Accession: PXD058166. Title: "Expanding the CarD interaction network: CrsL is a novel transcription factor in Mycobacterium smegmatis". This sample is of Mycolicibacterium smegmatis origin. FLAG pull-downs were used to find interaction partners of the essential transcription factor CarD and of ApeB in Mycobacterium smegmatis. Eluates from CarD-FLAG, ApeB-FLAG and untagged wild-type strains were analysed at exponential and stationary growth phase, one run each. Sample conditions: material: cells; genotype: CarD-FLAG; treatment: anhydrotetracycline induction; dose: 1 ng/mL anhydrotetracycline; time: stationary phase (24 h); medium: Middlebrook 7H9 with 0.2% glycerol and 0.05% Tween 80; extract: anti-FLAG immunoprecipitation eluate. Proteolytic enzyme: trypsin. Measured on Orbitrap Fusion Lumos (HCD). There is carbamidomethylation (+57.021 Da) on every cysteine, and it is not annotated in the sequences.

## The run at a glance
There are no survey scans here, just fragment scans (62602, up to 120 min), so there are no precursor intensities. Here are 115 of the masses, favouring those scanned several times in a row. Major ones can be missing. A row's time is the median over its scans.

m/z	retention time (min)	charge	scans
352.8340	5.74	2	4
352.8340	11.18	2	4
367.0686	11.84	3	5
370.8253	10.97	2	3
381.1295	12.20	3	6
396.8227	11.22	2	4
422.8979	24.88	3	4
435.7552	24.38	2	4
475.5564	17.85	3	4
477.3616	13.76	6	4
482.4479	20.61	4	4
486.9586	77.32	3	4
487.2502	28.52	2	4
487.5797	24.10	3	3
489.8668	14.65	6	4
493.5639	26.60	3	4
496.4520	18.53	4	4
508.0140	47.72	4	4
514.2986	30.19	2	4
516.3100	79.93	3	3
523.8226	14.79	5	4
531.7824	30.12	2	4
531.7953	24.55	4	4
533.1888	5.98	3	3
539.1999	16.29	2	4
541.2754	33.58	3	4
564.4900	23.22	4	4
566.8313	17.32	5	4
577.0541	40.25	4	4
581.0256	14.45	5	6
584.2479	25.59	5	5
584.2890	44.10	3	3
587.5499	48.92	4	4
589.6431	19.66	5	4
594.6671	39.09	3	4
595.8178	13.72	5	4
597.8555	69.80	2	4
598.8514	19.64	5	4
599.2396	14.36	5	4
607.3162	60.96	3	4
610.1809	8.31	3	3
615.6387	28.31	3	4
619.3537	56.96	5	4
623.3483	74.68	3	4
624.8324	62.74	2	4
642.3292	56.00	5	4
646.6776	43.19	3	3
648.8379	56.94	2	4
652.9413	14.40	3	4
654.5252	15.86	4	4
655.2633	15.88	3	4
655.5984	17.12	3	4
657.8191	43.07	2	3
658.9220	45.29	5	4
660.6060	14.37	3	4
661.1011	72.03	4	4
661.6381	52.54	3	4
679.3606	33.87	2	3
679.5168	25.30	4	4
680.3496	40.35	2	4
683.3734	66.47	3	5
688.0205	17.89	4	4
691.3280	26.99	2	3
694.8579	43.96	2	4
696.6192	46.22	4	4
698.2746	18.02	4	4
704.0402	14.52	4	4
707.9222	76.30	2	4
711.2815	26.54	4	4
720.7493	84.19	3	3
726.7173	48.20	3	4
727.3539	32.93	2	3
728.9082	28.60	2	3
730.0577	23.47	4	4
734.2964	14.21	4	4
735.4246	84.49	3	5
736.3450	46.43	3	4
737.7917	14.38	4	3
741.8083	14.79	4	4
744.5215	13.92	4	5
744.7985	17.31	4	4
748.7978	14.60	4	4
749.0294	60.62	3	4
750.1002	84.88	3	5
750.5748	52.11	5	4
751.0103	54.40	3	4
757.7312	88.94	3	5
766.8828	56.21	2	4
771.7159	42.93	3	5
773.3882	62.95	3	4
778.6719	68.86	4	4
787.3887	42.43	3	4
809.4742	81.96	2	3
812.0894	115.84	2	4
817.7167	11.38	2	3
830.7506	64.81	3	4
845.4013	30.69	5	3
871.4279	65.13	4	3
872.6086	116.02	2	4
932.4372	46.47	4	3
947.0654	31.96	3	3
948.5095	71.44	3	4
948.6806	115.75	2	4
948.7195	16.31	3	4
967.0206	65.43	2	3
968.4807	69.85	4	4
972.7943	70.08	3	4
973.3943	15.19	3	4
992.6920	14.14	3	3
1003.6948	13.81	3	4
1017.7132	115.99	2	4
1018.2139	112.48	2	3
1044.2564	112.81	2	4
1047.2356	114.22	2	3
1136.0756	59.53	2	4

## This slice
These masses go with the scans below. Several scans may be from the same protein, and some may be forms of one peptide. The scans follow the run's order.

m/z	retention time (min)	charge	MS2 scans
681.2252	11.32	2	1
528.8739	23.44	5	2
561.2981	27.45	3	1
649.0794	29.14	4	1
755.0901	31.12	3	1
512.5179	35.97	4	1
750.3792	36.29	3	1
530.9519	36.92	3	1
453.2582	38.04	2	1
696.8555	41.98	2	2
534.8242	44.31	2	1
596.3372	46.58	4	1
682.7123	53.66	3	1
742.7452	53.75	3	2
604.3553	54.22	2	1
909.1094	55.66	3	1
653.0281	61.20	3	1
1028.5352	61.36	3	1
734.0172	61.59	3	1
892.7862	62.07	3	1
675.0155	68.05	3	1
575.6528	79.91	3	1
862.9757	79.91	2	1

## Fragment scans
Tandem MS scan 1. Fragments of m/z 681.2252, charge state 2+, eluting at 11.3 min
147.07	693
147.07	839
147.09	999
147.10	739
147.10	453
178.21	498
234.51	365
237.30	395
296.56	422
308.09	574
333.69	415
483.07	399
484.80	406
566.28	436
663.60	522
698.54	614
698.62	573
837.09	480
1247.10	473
Fragment annotation: none
Best match: unidentified

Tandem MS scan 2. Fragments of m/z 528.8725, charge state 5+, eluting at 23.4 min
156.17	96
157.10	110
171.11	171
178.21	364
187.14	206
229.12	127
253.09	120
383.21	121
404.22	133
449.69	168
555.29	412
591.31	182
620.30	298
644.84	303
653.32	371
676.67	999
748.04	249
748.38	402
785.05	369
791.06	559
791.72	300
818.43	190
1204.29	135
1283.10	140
Fragment annotation: 383.21 (y3 +HAR), 591.31 (y5 +AH), 818.43 (y7 +QV), 555.29 (y10 2+ +PGH), 676.67 (y18 3+), 748.04 (y20 3+ +TI), 791.06 (y21 3+ +E), 171.11 (b2 +LG), 157.10 (int. GV), 229.12 (int. VE), 748.38 (y20 3+ iso1)
Best match: LGVETIAVDRYENAPGHQVAHHAR
Estimated probability: 0.90
Other contenders: none in contention
From: Formate-dependent phosphoribosylglycinamide formyltransferase (purT, A0R2Y2)

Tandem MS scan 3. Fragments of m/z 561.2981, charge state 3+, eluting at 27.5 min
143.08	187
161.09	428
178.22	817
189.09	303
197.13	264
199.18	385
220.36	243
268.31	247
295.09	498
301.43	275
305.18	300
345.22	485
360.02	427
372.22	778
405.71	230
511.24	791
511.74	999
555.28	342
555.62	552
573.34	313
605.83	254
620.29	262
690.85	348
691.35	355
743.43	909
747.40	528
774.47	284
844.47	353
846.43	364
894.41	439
Fragment annotation: 305.18 (y3 +TGK), 743.43 (y7), 372.22 (y7 2+), 844.47 (y8 +T), 690.85 (y13 2+), 747.40 (y14 2+ +I), 189.09 (b2 +ST), 161.09 (a2), 555.62 (precursor-NH3 3+)
Best match: STINGHEVTPELVTGK
Estimated probability: 0.90
Other contenders: none in contention
From: Uncharacterized protein (MSMEI_3764, I7G3R2)

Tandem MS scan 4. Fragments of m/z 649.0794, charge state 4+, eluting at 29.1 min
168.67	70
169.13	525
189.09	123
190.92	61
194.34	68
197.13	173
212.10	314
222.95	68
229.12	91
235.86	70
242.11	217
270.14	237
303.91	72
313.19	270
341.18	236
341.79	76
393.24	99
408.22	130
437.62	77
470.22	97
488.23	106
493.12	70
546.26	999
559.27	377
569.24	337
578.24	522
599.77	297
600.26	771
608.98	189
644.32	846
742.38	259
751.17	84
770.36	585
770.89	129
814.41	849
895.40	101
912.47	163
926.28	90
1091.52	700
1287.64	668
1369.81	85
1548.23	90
Fragment annotation: 895.40 (y7), 1091.52 (y9 +PV), 546.26 (y9 2+), 1287.64 (y11 +PV), 644.32 (y11 2+), 742.38 (y13 2+ +PV), 770.89 (y14 2+ +G), 814.41 (y15 2+ +S), 912.47 (y17 2+ +PV), 189.09 (b2 +ST), 488.23 (b5 +VEA), 559.27 (b6 +A), 770.36 (b8 +PN), 270.14 (b3-H2O), 470.22 (b5-H2O), 169.13 (int. PV-CO), 197.13 (int. PV), 212.10 (int. PN), 229.12 (int. VE), 242.11 (int. SGP), 341.18 (int. PVSG), 393.24 (int. PVPV), 408.22 (int. PNPV)
Best match: STVEAAPNPVSGPVPVPVEEHHSTR
Estimated probability: 0.90
Other contenders: none in contention
From: Histone-like protein Hns (MSMEG_6438, A0R663)

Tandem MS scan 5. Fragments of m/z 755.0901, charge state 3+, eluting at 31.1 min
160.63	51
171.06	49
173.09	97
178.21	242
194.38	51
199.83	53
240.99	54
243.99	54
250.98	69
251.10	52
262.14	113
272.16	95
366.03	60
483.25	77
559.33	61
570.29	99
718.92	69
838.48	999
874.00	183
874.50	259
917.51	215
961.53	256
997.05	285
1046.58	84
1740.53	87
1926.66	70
Fragment annotation: 718.92 (y15 2+), 838.48 (y18 2+ +PAA), 874.00 (y19 2+ +A), 917.51 (y20 2+ +S), 173.09 (b2 +TA), 272.16 (b3 +V), 570.29 (b7-H2O), 874.50 (y19 2+ iso1)
Best match: TAVASSAPAAPIRVPAGTTAGAAVR
Estimated probability: 0.90
Other contenders: none in contention
From: Threonine--tRNA ligase (thrS, A0QWG2)

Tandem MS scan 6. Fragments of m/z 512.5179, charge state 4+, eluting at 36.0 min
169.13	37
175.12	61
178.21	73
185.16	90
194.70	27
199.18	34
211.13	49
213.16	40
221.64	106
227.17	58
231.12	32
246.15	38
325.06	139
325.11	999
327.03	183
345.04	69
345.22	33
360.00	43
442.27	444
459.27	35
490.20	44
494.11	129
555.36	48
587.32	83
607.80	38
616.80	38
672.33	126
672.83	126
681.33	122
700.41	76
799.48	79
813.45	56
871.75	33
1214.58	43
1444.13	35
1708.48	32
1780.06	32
Fragment annotation: 175.12 (y1 +R), 246.15 (y2 +A), 345.22 (y3 +V), 442.27 (y4 +P), 221.64 (y4 2+), 555.36 (y5 +L), 213.16 (b2 +IV), 681.33 (b13 2+), 672.33 (b13-H2O 2+), 185.16 (a2), 672.83 (b13-H2O 2+ iso1)
Best match: IVASTHGHEVGWSMLPVAR
Estimated probability: 0.90
Other contenders: none in contention
From: GDP-mannose-dependent alpha-(1-6)-phosphatidylinositol monomannoside mannosyltransferase (pimB, A0R043)

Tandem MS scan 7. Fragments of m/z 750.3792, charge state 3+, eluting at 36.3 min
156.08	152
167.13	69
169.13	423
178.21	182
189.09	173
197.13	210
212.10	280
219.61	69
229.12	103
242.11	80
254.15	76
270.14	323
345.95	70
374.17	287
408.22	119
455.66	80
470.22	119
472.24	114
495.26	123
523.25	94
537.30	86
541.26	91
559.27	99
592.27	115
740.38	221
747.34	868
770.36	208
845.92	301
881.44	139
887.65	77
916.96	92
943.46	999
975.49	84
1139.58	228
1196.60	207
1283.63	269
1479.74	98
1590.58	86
Compared with scan 4, the neutral mass is about 344.17 Da lighter. The peaks in common include scan 4's b2, b6 and b8. Moved by the same mass, divided by the ion's charge: scan 4's y9 to 747.34 (y6 here), y9 2+ to 374.17 (y6 2+ here), y11 to 943.46 (y8 here), y11 2+ to 472.24 (y8 2+ here), y17 2+ to 740.38 (y14 2+ here).
Fragment annotation: 156.08 (y1 +H), 747.34 (y6), 374.17 (y6 2+), 943.46 (y8 +PV), 472.24 (y8 2+), 1139.58 (y10 +PV), 1196.60 (y11 +G), 1283.63 (y12 +S), 1479.74 (y14 +PV), 740.38 (y14 2+), 845.92 (y16 2+ +PN), 881.44 (y17 2+ +A), 916.96 (y18 2+ +A), 189.09 (b2 +ST), 559.27 (b6), 770.36 (b8 +PN), 270.14 (b3-H2O), 470.22 (b5-H2O), 541.26 (b6-H2O), 169.13 (int. PV-CO), 197.13 (int. PV), 212.10 (int. PN), 229.12 (int. VE), 242.11 (int. SGP), 254.15 (int. GPV), 408.22 (int. PNPV), 495.26 (int. PNPVS), 537.30 (int. PVSGPV), 592.27 (int. PVEEH)
Best match: STVEAAPNPVSGPVPVPVEEHH
Estimated probability: 0.99
Other contenders: none in contention
From: Histone-like protein Hns (MSMEG_6438, A0R663)

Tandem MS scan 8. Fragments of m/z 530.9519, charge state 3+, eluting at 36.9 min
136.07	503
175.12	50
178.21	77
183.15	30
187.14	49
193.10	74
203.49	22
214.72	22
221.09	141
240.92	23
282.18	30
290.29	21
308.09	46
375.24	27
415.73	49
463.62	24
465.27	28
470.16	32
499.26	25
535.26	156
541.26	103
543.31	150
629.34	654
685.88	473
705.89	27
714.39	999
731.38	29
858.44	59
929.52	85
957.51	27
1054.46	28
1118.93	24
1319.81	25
Fragment annotation: 175.12 (y1 +R), 375.24 (y3 +LS), 535.26 (y4 +C), 929.52 (y8), 465.27 (y8 2+), 543.31 (y9 2+ +R), 629.34 (y11 2+ +GD), 685.88 (y12 2+ +L), 714.39 (y13 2+ +G), 221.09 (b2 +YG), 858.44 (b8), 957.51 (b9 +V), 193.10 (a2), 136.07 (Imm-Y)
Best match: YGLGDRPVVVCLSR
Estimated probability: 0.99
Other contenders: none in contention
From: GDP-mannose-dependent alpha-(1-6)-phosphatidylinositol monomannoside mannosyltransferase (pimB, A0R043)

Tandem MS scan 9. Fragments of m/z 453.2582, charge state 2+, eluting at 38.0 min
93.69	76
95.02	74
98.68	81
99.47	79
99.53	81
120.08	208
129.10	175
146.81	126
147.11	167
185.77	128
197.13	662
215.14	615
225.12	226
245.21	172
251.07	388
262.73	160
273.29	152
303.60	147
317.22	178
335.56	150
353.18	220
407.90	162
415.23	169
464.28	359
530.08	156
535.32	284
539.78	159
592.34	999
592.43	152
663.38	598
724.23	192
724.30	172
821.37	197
Fragment annotation: 147.11 (y1 +K), 317.22 (y3 +GL), 464.28 (y4 +F), 535.32 (y5 +A), 592.34 (y6 +G), 663.38 (y7 +A), 129.10 (y1-H2O), 225.12 (b2-H2O), 353.18 (b4-H2O), 215.14 (a2), 120.08 (Imm-F)
Best match: ELAGAFGLK
Estimated probability: 0.99
Other contenders: none in contention
From: Luciferase-like domain-containing protein (MSMEI_0725, I7F6J0)

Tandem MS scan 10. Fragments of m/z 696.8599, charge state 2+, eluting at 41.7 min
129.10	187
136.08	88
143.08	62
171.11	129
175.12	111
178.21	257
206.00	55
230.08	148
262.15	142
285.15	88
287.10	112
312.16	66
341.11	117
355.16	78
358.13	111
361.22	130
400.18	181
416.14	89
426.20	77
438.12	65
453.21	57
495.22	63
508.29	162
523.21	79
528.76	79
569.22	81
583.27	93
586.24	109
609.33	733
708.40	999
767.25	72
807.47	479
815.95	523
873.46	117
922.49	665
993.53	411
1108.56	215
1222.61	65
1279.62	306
Fragment annotation: 175.12 (y1 +R), 262.15 (y2 +S), 361.22 (y3 +V), 508.29 (y4 +F), 609.33 (y5 +T), 708.40 (y6 +V), 807.47 (y7 +V), 922.49 (y8 +D), 993.53 (y9 +A), 1108.56 (y10 +D), 1222.61 (y11 +N), 1279.62 (y12 +G), 171.11 (b2 +IG), 285.15 (b3 +N), 400.18 (b4 +D), 586.24 (b6 +AD), 453.21 (b5-H2O), 569.22 (b6-NH3), 230.08 (int. ND), 287.10 (int. GND), 358.13 (int. GNDA), 416.14 (int. NDAD)
Best match: IGNDADVVTFVSR
Estimated probability: 0.99
Other contenders: none in contention
From: GDP-mannose-dependent alpha-(1-6)-phosphatidylinositol monomannoside mannosyltransferase (pimB, A0R043)

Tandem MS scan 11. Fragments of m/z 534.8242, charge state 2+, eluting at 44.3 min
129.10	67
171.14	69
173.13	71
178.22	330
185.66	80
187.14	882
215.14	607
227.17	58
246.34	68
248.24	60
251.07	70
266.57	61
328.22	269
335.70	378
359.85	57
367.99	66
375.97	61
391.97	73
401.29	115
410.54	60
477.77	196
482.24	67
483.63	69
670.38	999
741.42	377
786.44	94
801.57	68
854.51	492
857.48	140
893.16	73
Fragment annotation: 401.29 (y3 +IIR), 670.38 (y6 +PGD), 335.70 (y6 2+), 741.42 (y7 +A), 854.51 (y8 +L), 215.14 (b2 +TL), 328.22 (b3 +L), 187.14 (a2), 227.17 (int. LL)
Best match: TLLAPGDIIR
Estimated probability: 0.90
Other contenders: none in contention
From: Branched-chain amino acid ABC transporter, permease protein (MSMEG_3249, A0QXC2)

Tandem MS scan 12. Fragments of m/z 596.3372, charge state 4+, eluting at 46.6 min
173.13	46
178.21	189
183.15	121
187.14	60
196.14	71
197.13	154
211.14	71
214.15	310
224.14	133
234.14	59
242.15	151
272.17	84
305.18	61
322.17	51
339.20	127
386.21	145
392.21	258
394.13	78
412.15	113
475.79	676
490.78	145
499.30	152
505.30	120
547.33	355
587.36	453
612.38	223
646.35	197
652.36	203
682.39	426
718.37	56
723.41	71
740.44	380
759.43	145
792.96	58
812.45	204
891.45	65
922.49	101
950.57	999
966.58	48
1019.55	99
Fragment annotation: 646.35 (y5), 759.43 (y6 +L), 922.49 (y7 +Y), 1019.55 (y8 +P), 490.78 (b9 2+), 547.33 (b10 2+ +I), 682.39 (b14 2+), 812.45 (b16 2+ +PY), 499.30 (y4-H2O)
Best match: RRVPDTALAIVGGGPYLETLQR
Estimated probability: 0.90
Other contenders: none in contention
From: GDP-mannose-dependent alpha-(1-6)-phosphatidylinositol monomannoside mannosyltransferase (pimB, A0R043)
Another precursor seems to contribute: QLPIQLINPR [z=2] - 242.15 (b2), 272.17 (y2), 339.20 (b3), 386.21 (y3), 612.38 (y5), 740.44 (y6), 950.57 (y8)

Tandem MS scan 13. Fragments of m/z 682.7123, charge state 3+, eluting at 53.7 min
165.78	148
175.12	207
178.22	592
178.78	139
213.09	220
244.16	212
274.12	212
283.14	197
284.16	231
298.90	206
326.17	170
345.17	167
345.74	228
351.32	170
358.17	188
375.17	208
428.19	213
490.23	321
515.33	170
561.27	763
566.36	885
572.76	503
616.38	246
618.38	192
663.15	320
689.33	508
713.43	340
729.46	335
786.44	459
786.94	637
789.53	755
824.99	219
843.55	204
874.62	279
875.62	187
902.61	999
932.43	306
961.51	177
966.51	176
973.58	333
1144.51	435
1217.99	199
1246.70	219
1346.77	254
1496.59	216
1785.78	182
Fragment annotation: 175.12 (y1 +R), 490.23 (y5), 561.27 (y6 +A), 689.33 (y7 +Q), 345.17 (y7 2+), 932.43 (y9 +GW), 1144.51 (y11 +PD), 572.76 (y11 2+), 345.74 (b6 2+), 789.53 (b7 +V), 902.61 (b8 +L), 874.62 (a8), 326.17 (int. LPD)
Best match: IPIRLPVLPDGWQANSGGR
Estimated probability: 0.90
Other contenders: none in contention
From: DUF4245 domain-containing protein (MSMEI_5100, I7GF03)

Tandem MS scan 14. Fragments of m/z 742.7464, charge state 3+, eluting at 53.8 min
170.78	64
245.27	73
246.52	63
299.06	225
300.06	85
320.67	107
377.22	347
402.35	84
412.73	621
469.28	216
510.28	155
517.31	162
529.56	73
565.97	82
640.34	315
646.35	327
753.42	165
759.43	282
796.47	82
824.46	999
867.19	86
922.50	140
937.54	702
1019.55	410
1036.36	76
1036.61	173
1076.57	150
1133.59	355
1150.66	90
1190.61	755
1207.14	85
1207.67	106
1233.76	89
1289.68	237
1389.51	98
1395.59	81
Against scan 12, the neutral mass is about 156.10 Da lighter. Recurring here: scan 12's y5, y6, y7 and y8. Moved by the same mass, divided by the ion's charge: that scan's b9 2+ to 412.73 (b8 2+ here), b10 2+ to 469.28 (b9 2+ here).
Fragment annotation: 517.31 (y4), 646.35 (y5 +E), 759.43 (y6 +L), 922.50 (y7 +Y), 1019.55 (y8 +P), 510.28 (y8 2+), 1076.57 (y9 +G), 1133.59 (y10 +G), 1190.61 (y11 +G), 1289.68 (y12 +V), 640.34 (b6), 320.67 (b6 2+), 753.42 (b7 +L), 377.22 (b7 2+), 824.46 (b8 +A), 412.73 (b8 2+), 937.54 (b9 +I), 469.28 (b9 2+), 1036.61 (b10 +V), 1150.66 (b12 +GG), 1207.67 (b13 +G), 796.47 (a8)
Best match: RVPDTALAIVGGGPYLETLQR
Estimated probability: 0.99
Other contenders: none in contention
From: GDP-mannose-dependent alpha-(1-6)-phosphatidylinositol monomannoside mannosyltransferase (pimB, A0R043)

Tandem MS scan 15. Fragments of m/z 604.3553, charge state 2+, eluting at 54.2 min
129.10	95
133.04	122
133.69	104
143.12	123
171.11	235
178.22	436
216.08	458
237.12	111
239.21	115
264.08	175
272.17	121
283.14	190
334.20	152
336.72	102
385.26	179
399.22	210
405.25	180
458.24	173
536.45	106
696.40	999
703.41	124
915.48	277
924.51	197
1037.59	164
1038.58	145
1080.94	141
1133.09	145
Fragment annotation: 272.17 (y2 +PR), 385.26 (y3 +L), 696.40 (y6 +PVD), 405.25 (y7 2+ +L), 924.51 (y8 +D), 1037.59 (y9 +L), 171.11 (b2 +VA), 399.22 (b4 +LD), 143.12 (a2)
Best match: VALDLPVDLPR
Estimated probability: 0.99
Other contenders: none in contention
From: Taurine import ATP-binding protein TauB (MSMEG_0116, A0QNP3)

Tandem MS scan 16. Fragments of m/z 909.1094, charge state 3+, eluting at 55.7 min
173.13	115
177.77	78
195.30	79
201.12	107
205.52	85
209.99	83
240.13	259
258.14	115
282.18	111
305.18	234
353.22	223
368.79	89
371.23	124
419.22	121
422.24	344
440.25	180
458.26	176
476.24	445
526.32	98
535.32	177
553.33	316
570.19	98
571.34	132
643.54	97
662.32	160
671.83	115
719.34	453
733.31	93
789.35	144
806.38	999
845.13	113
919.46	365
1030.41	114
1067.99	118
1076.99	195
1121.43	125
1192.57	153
Fragment annotation: none
Best match: unknown

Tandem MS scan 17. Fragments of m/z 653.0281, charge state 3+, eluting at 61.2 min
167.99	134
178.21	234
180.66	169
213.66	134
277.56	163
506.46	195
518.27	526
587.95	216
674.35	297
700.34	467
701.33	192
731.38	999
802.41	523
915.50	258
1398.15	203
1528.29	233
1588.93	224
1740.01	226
Fragment annotation: 518.27 (y5), 674.35 (y7 +GV), 731.38 (y8 +G), 802.41 (y9 +A), 915.50 (y10 +I)
Best match: AATDLGVSTLLIAGGVAANSR
Estimated probability: 0.90
Other contenders: none in contention
From: tRNA N6-adenosine threonylcarbamoyltransferase (tsaD, A0QSS1)

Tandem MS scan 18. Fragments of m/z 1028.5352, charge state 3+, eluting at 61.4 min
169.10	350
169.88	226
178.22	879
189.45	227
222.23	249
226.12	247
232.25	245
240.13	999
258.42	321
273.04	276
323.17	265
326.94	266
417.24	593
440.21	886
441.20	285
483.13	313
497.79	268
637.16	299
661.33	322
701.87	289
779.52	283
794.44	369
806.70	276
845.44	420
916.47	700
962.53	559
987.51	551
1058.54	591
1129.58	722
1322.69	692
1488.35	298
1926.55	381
Fragment annotation: 417.24 (y4), 845.44 (y8), 916.47 (y9 +A), 987.51 (y10 +A), 1058.54 (y11 +A), 1129.58 (y12 +A), 1322.69 (y27 2+), 440.21 (b5), 240.13 (int. PAA), 441.20 (int. PVDE)
Best match: AEPAAPAPVEKPTAAPVDEIAAAAEEVAAQAK
Estimated probability: 0.60
Other contenders: other (0.40)
From: Histone-like protein Hns (MSMEG_6438, A0R663), if the peptide is right

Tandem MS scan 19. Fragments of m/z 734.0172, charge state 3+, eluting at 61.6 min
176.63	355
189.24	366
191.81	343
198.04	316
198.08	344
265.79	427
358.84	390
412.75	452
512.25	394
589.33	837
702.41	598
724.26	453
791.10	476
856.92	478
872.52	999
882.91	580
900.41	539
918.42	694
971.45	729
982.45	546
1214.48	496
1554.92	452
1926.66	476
Fragment annotation: 512.25 (y4), 900.41 (y8), 971.45 (y9 +A), 856.92 (y16 2+)
Best match: DDGTVTLLADEVASSVDEHAR
Estimated probability: 0.60
Other contenders: other (0.40)
From: tRNA N6-adenosine threonylcarbamoyltransferase (tsaD, A0QSS1), if the peptide is right

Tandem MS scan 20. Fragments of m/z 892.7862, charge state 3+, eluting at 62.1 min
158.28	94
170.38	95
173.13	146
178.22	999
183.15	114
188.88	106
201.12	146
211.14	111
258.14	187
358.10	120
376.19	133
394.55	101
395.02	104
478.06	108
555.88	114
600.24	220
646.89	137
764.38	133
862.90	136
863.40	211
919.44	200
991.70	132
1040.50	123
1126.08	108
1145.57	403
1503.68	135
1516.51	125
Fragment annotation: 862.90 (y17 2+), 919.44 (y18 2+ +L), 1040.50 (y20 2+ +IE), 1145.57 (y22 2+ +PI), 201.12 (b2 +SL), 258.14 (b3 +G), 173.13 (a2), 863.40 (y17 2+ iso1)
Best match: SLGEPIIELGSTVDDAAGEAYDKVAR
Estimated probability: 0.60
Other contenders: other (0.40)
From: tRNA N6-adenosine threonylcarbamoyltransferase (tsaD, A0QSS1), if the peptide is right

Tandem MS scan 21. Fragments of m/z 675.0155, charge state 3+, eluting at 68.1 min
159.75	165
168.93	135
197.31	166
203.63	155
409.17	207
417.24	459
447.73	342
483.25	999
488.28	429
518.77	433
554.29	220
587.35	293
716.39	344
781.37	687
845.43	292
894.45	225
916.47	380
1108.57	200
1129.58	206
Fragment annotation: 417.24 (y4), 488.28 (y5 +A), 587.35 (y6 +V), 716.39 (y7 +E), 845.43 (y8 +E), 916.47 (y9 +A), 1129.58 (y12 +AAA), 781.37 (b8), 894.45 (b9 +I)
Best match: PTAAPVDEIAAAAEEVAAQAK
Estimated probability: 0.90
Other contenders: none in contention
From: Histone-like protein Hns (MSMEG_6438, A0R663)

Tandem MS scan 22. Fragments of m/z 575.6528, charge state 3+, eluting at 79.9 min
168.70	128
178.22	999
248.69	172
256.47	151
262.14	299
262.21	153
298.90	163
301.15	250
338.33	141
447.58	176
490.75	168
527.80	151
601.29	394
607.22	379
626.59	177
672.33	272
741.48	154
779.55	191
Fragment annotation: 601.29 (y5), 301.15 (y5 2+), 672.33 (y6 +A)
Best match: ATLIDVIDVLAPVDDR
Estimated probability: 0.60
Other contenders: other (0.40)
From: Transcription regulator, TetR family (MSMEI_5692, I7G913), if the peptide is right

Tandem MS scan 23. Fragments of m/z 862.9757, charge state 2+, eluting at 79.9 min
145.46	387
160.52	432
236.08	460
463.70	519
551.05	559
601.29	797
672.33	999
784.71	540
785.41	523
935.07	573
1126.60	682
Fragment annotation: 601.29 (y5), 672.33 (y6 +A), 785.41 (y7 +L)
Best match: ATLIDVIDVLAPVDDR
Estimated probability: 0.60
Other contenders: other (0.40)
From: Transcription regulator, TetR family (MSMEI_5692, I7G913), if the peptide is right

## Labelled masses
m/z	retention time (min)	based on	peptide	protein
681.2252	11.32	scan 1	unknown	-
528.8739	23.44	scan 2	LGVETIAVDRYENAPGHQVAHHAR	purT
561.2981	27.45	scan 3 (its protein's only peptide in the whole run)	STINGHEVTPELVTGK	Uncharacterized protein (I7G3R2) (rests on one peptide)
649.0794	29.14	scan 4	STVEAAPNPVSGPVPVPVEEHHSTR	Histone-like protein Hns (A0R663)
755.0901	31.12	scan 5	TAVASSAPAAPIRVPAGTTAGAAVR	thrS
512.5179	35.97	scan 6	IVASTHGHEVGWSMLPVAR	pimB
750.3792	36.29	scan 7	STVEAAPNPVSGPVPVPVEEHH	Histone-like protein Hns (A0R663)
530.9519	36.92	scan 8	YGLGDRPVVVCLSR	pimB
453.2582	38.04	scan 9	ELAGAFGLK	Luciferase-like domain-containing protein (I7F6J0)
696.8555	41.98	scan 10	IGNDADVVTFVSR	pimB
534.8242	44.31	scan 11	TLLAPGDIIR	Branched-chain amino acid ABC transporter, permease protein (A0QXC2)
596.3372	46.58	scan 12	RRVPDTALAIVGGGPYLETLQR	pimB
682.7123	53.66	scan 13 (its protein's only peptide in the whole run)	IPIRLPVLPDGWQANSGGR	DUF4245 domain-containing protein (I7GF03) (rests on one peptide)
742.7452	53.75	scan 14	RVPDTALAIVGGGPYLETLQR	pimB
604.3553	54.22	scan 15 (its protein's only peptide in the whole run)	VALDLPVDLPR	Taurine import ATP-binding protein TauB (A0QNP3) (rests on one peptide)
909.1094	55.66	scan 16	unknown	-
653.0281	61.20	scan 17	AATDLGVSTLLIAGGVAANSR	tsaD
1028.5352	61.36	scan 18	AEPAAPAPVEKPTAAPVDEIAAAAEEVAAQAK (uncertain)	Histone-like protein Hns (A0R663), if the peptide is right
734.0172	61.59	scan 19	DDGTVTLLADEVASSVDEHAR (uncertain)	tsaD, if the peptide is right
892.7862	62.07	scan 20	SLGEPIIELGSTVDDAAGEAYDKVAR (uncertain)	tsaD, if the peptide is right
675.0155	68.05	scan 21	PTAAPVDEIAAAAEEVAAQAK	Histone-like protein Hns (A0R663)
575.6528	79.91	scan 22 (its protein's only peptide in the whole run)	ATLIDVIDVLAPVDDR (uncertain)	Transcription regulator, TetR family (I7G913), if the peptide is right (rests on one peptide)
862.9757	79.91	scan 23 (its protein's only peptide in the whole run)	ATLIDVIDVLAPVDDR (uncertain)	Transcription regulator, TetR family (I7G913), if the peptide is right (rests on one peptide)

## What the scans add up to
- Scans 4, 7 and 21: 3 peptides of Histone-like protein Hns (MSMEG_6438, A0R663). These scans cover residues 90-135 of its 162 residues. Scan 18 may belong here too.
- Scans 6, 8, 10, 12 and 14: 5 peptides of GDP-mannose-dependent alpha-(1-6)-phosphatidylinositol monomannoside mannosyltransferase (pimB, A0R043). These scans cover residues 109-127, 133-145, 187-200 and 219-240 of its 382 residues.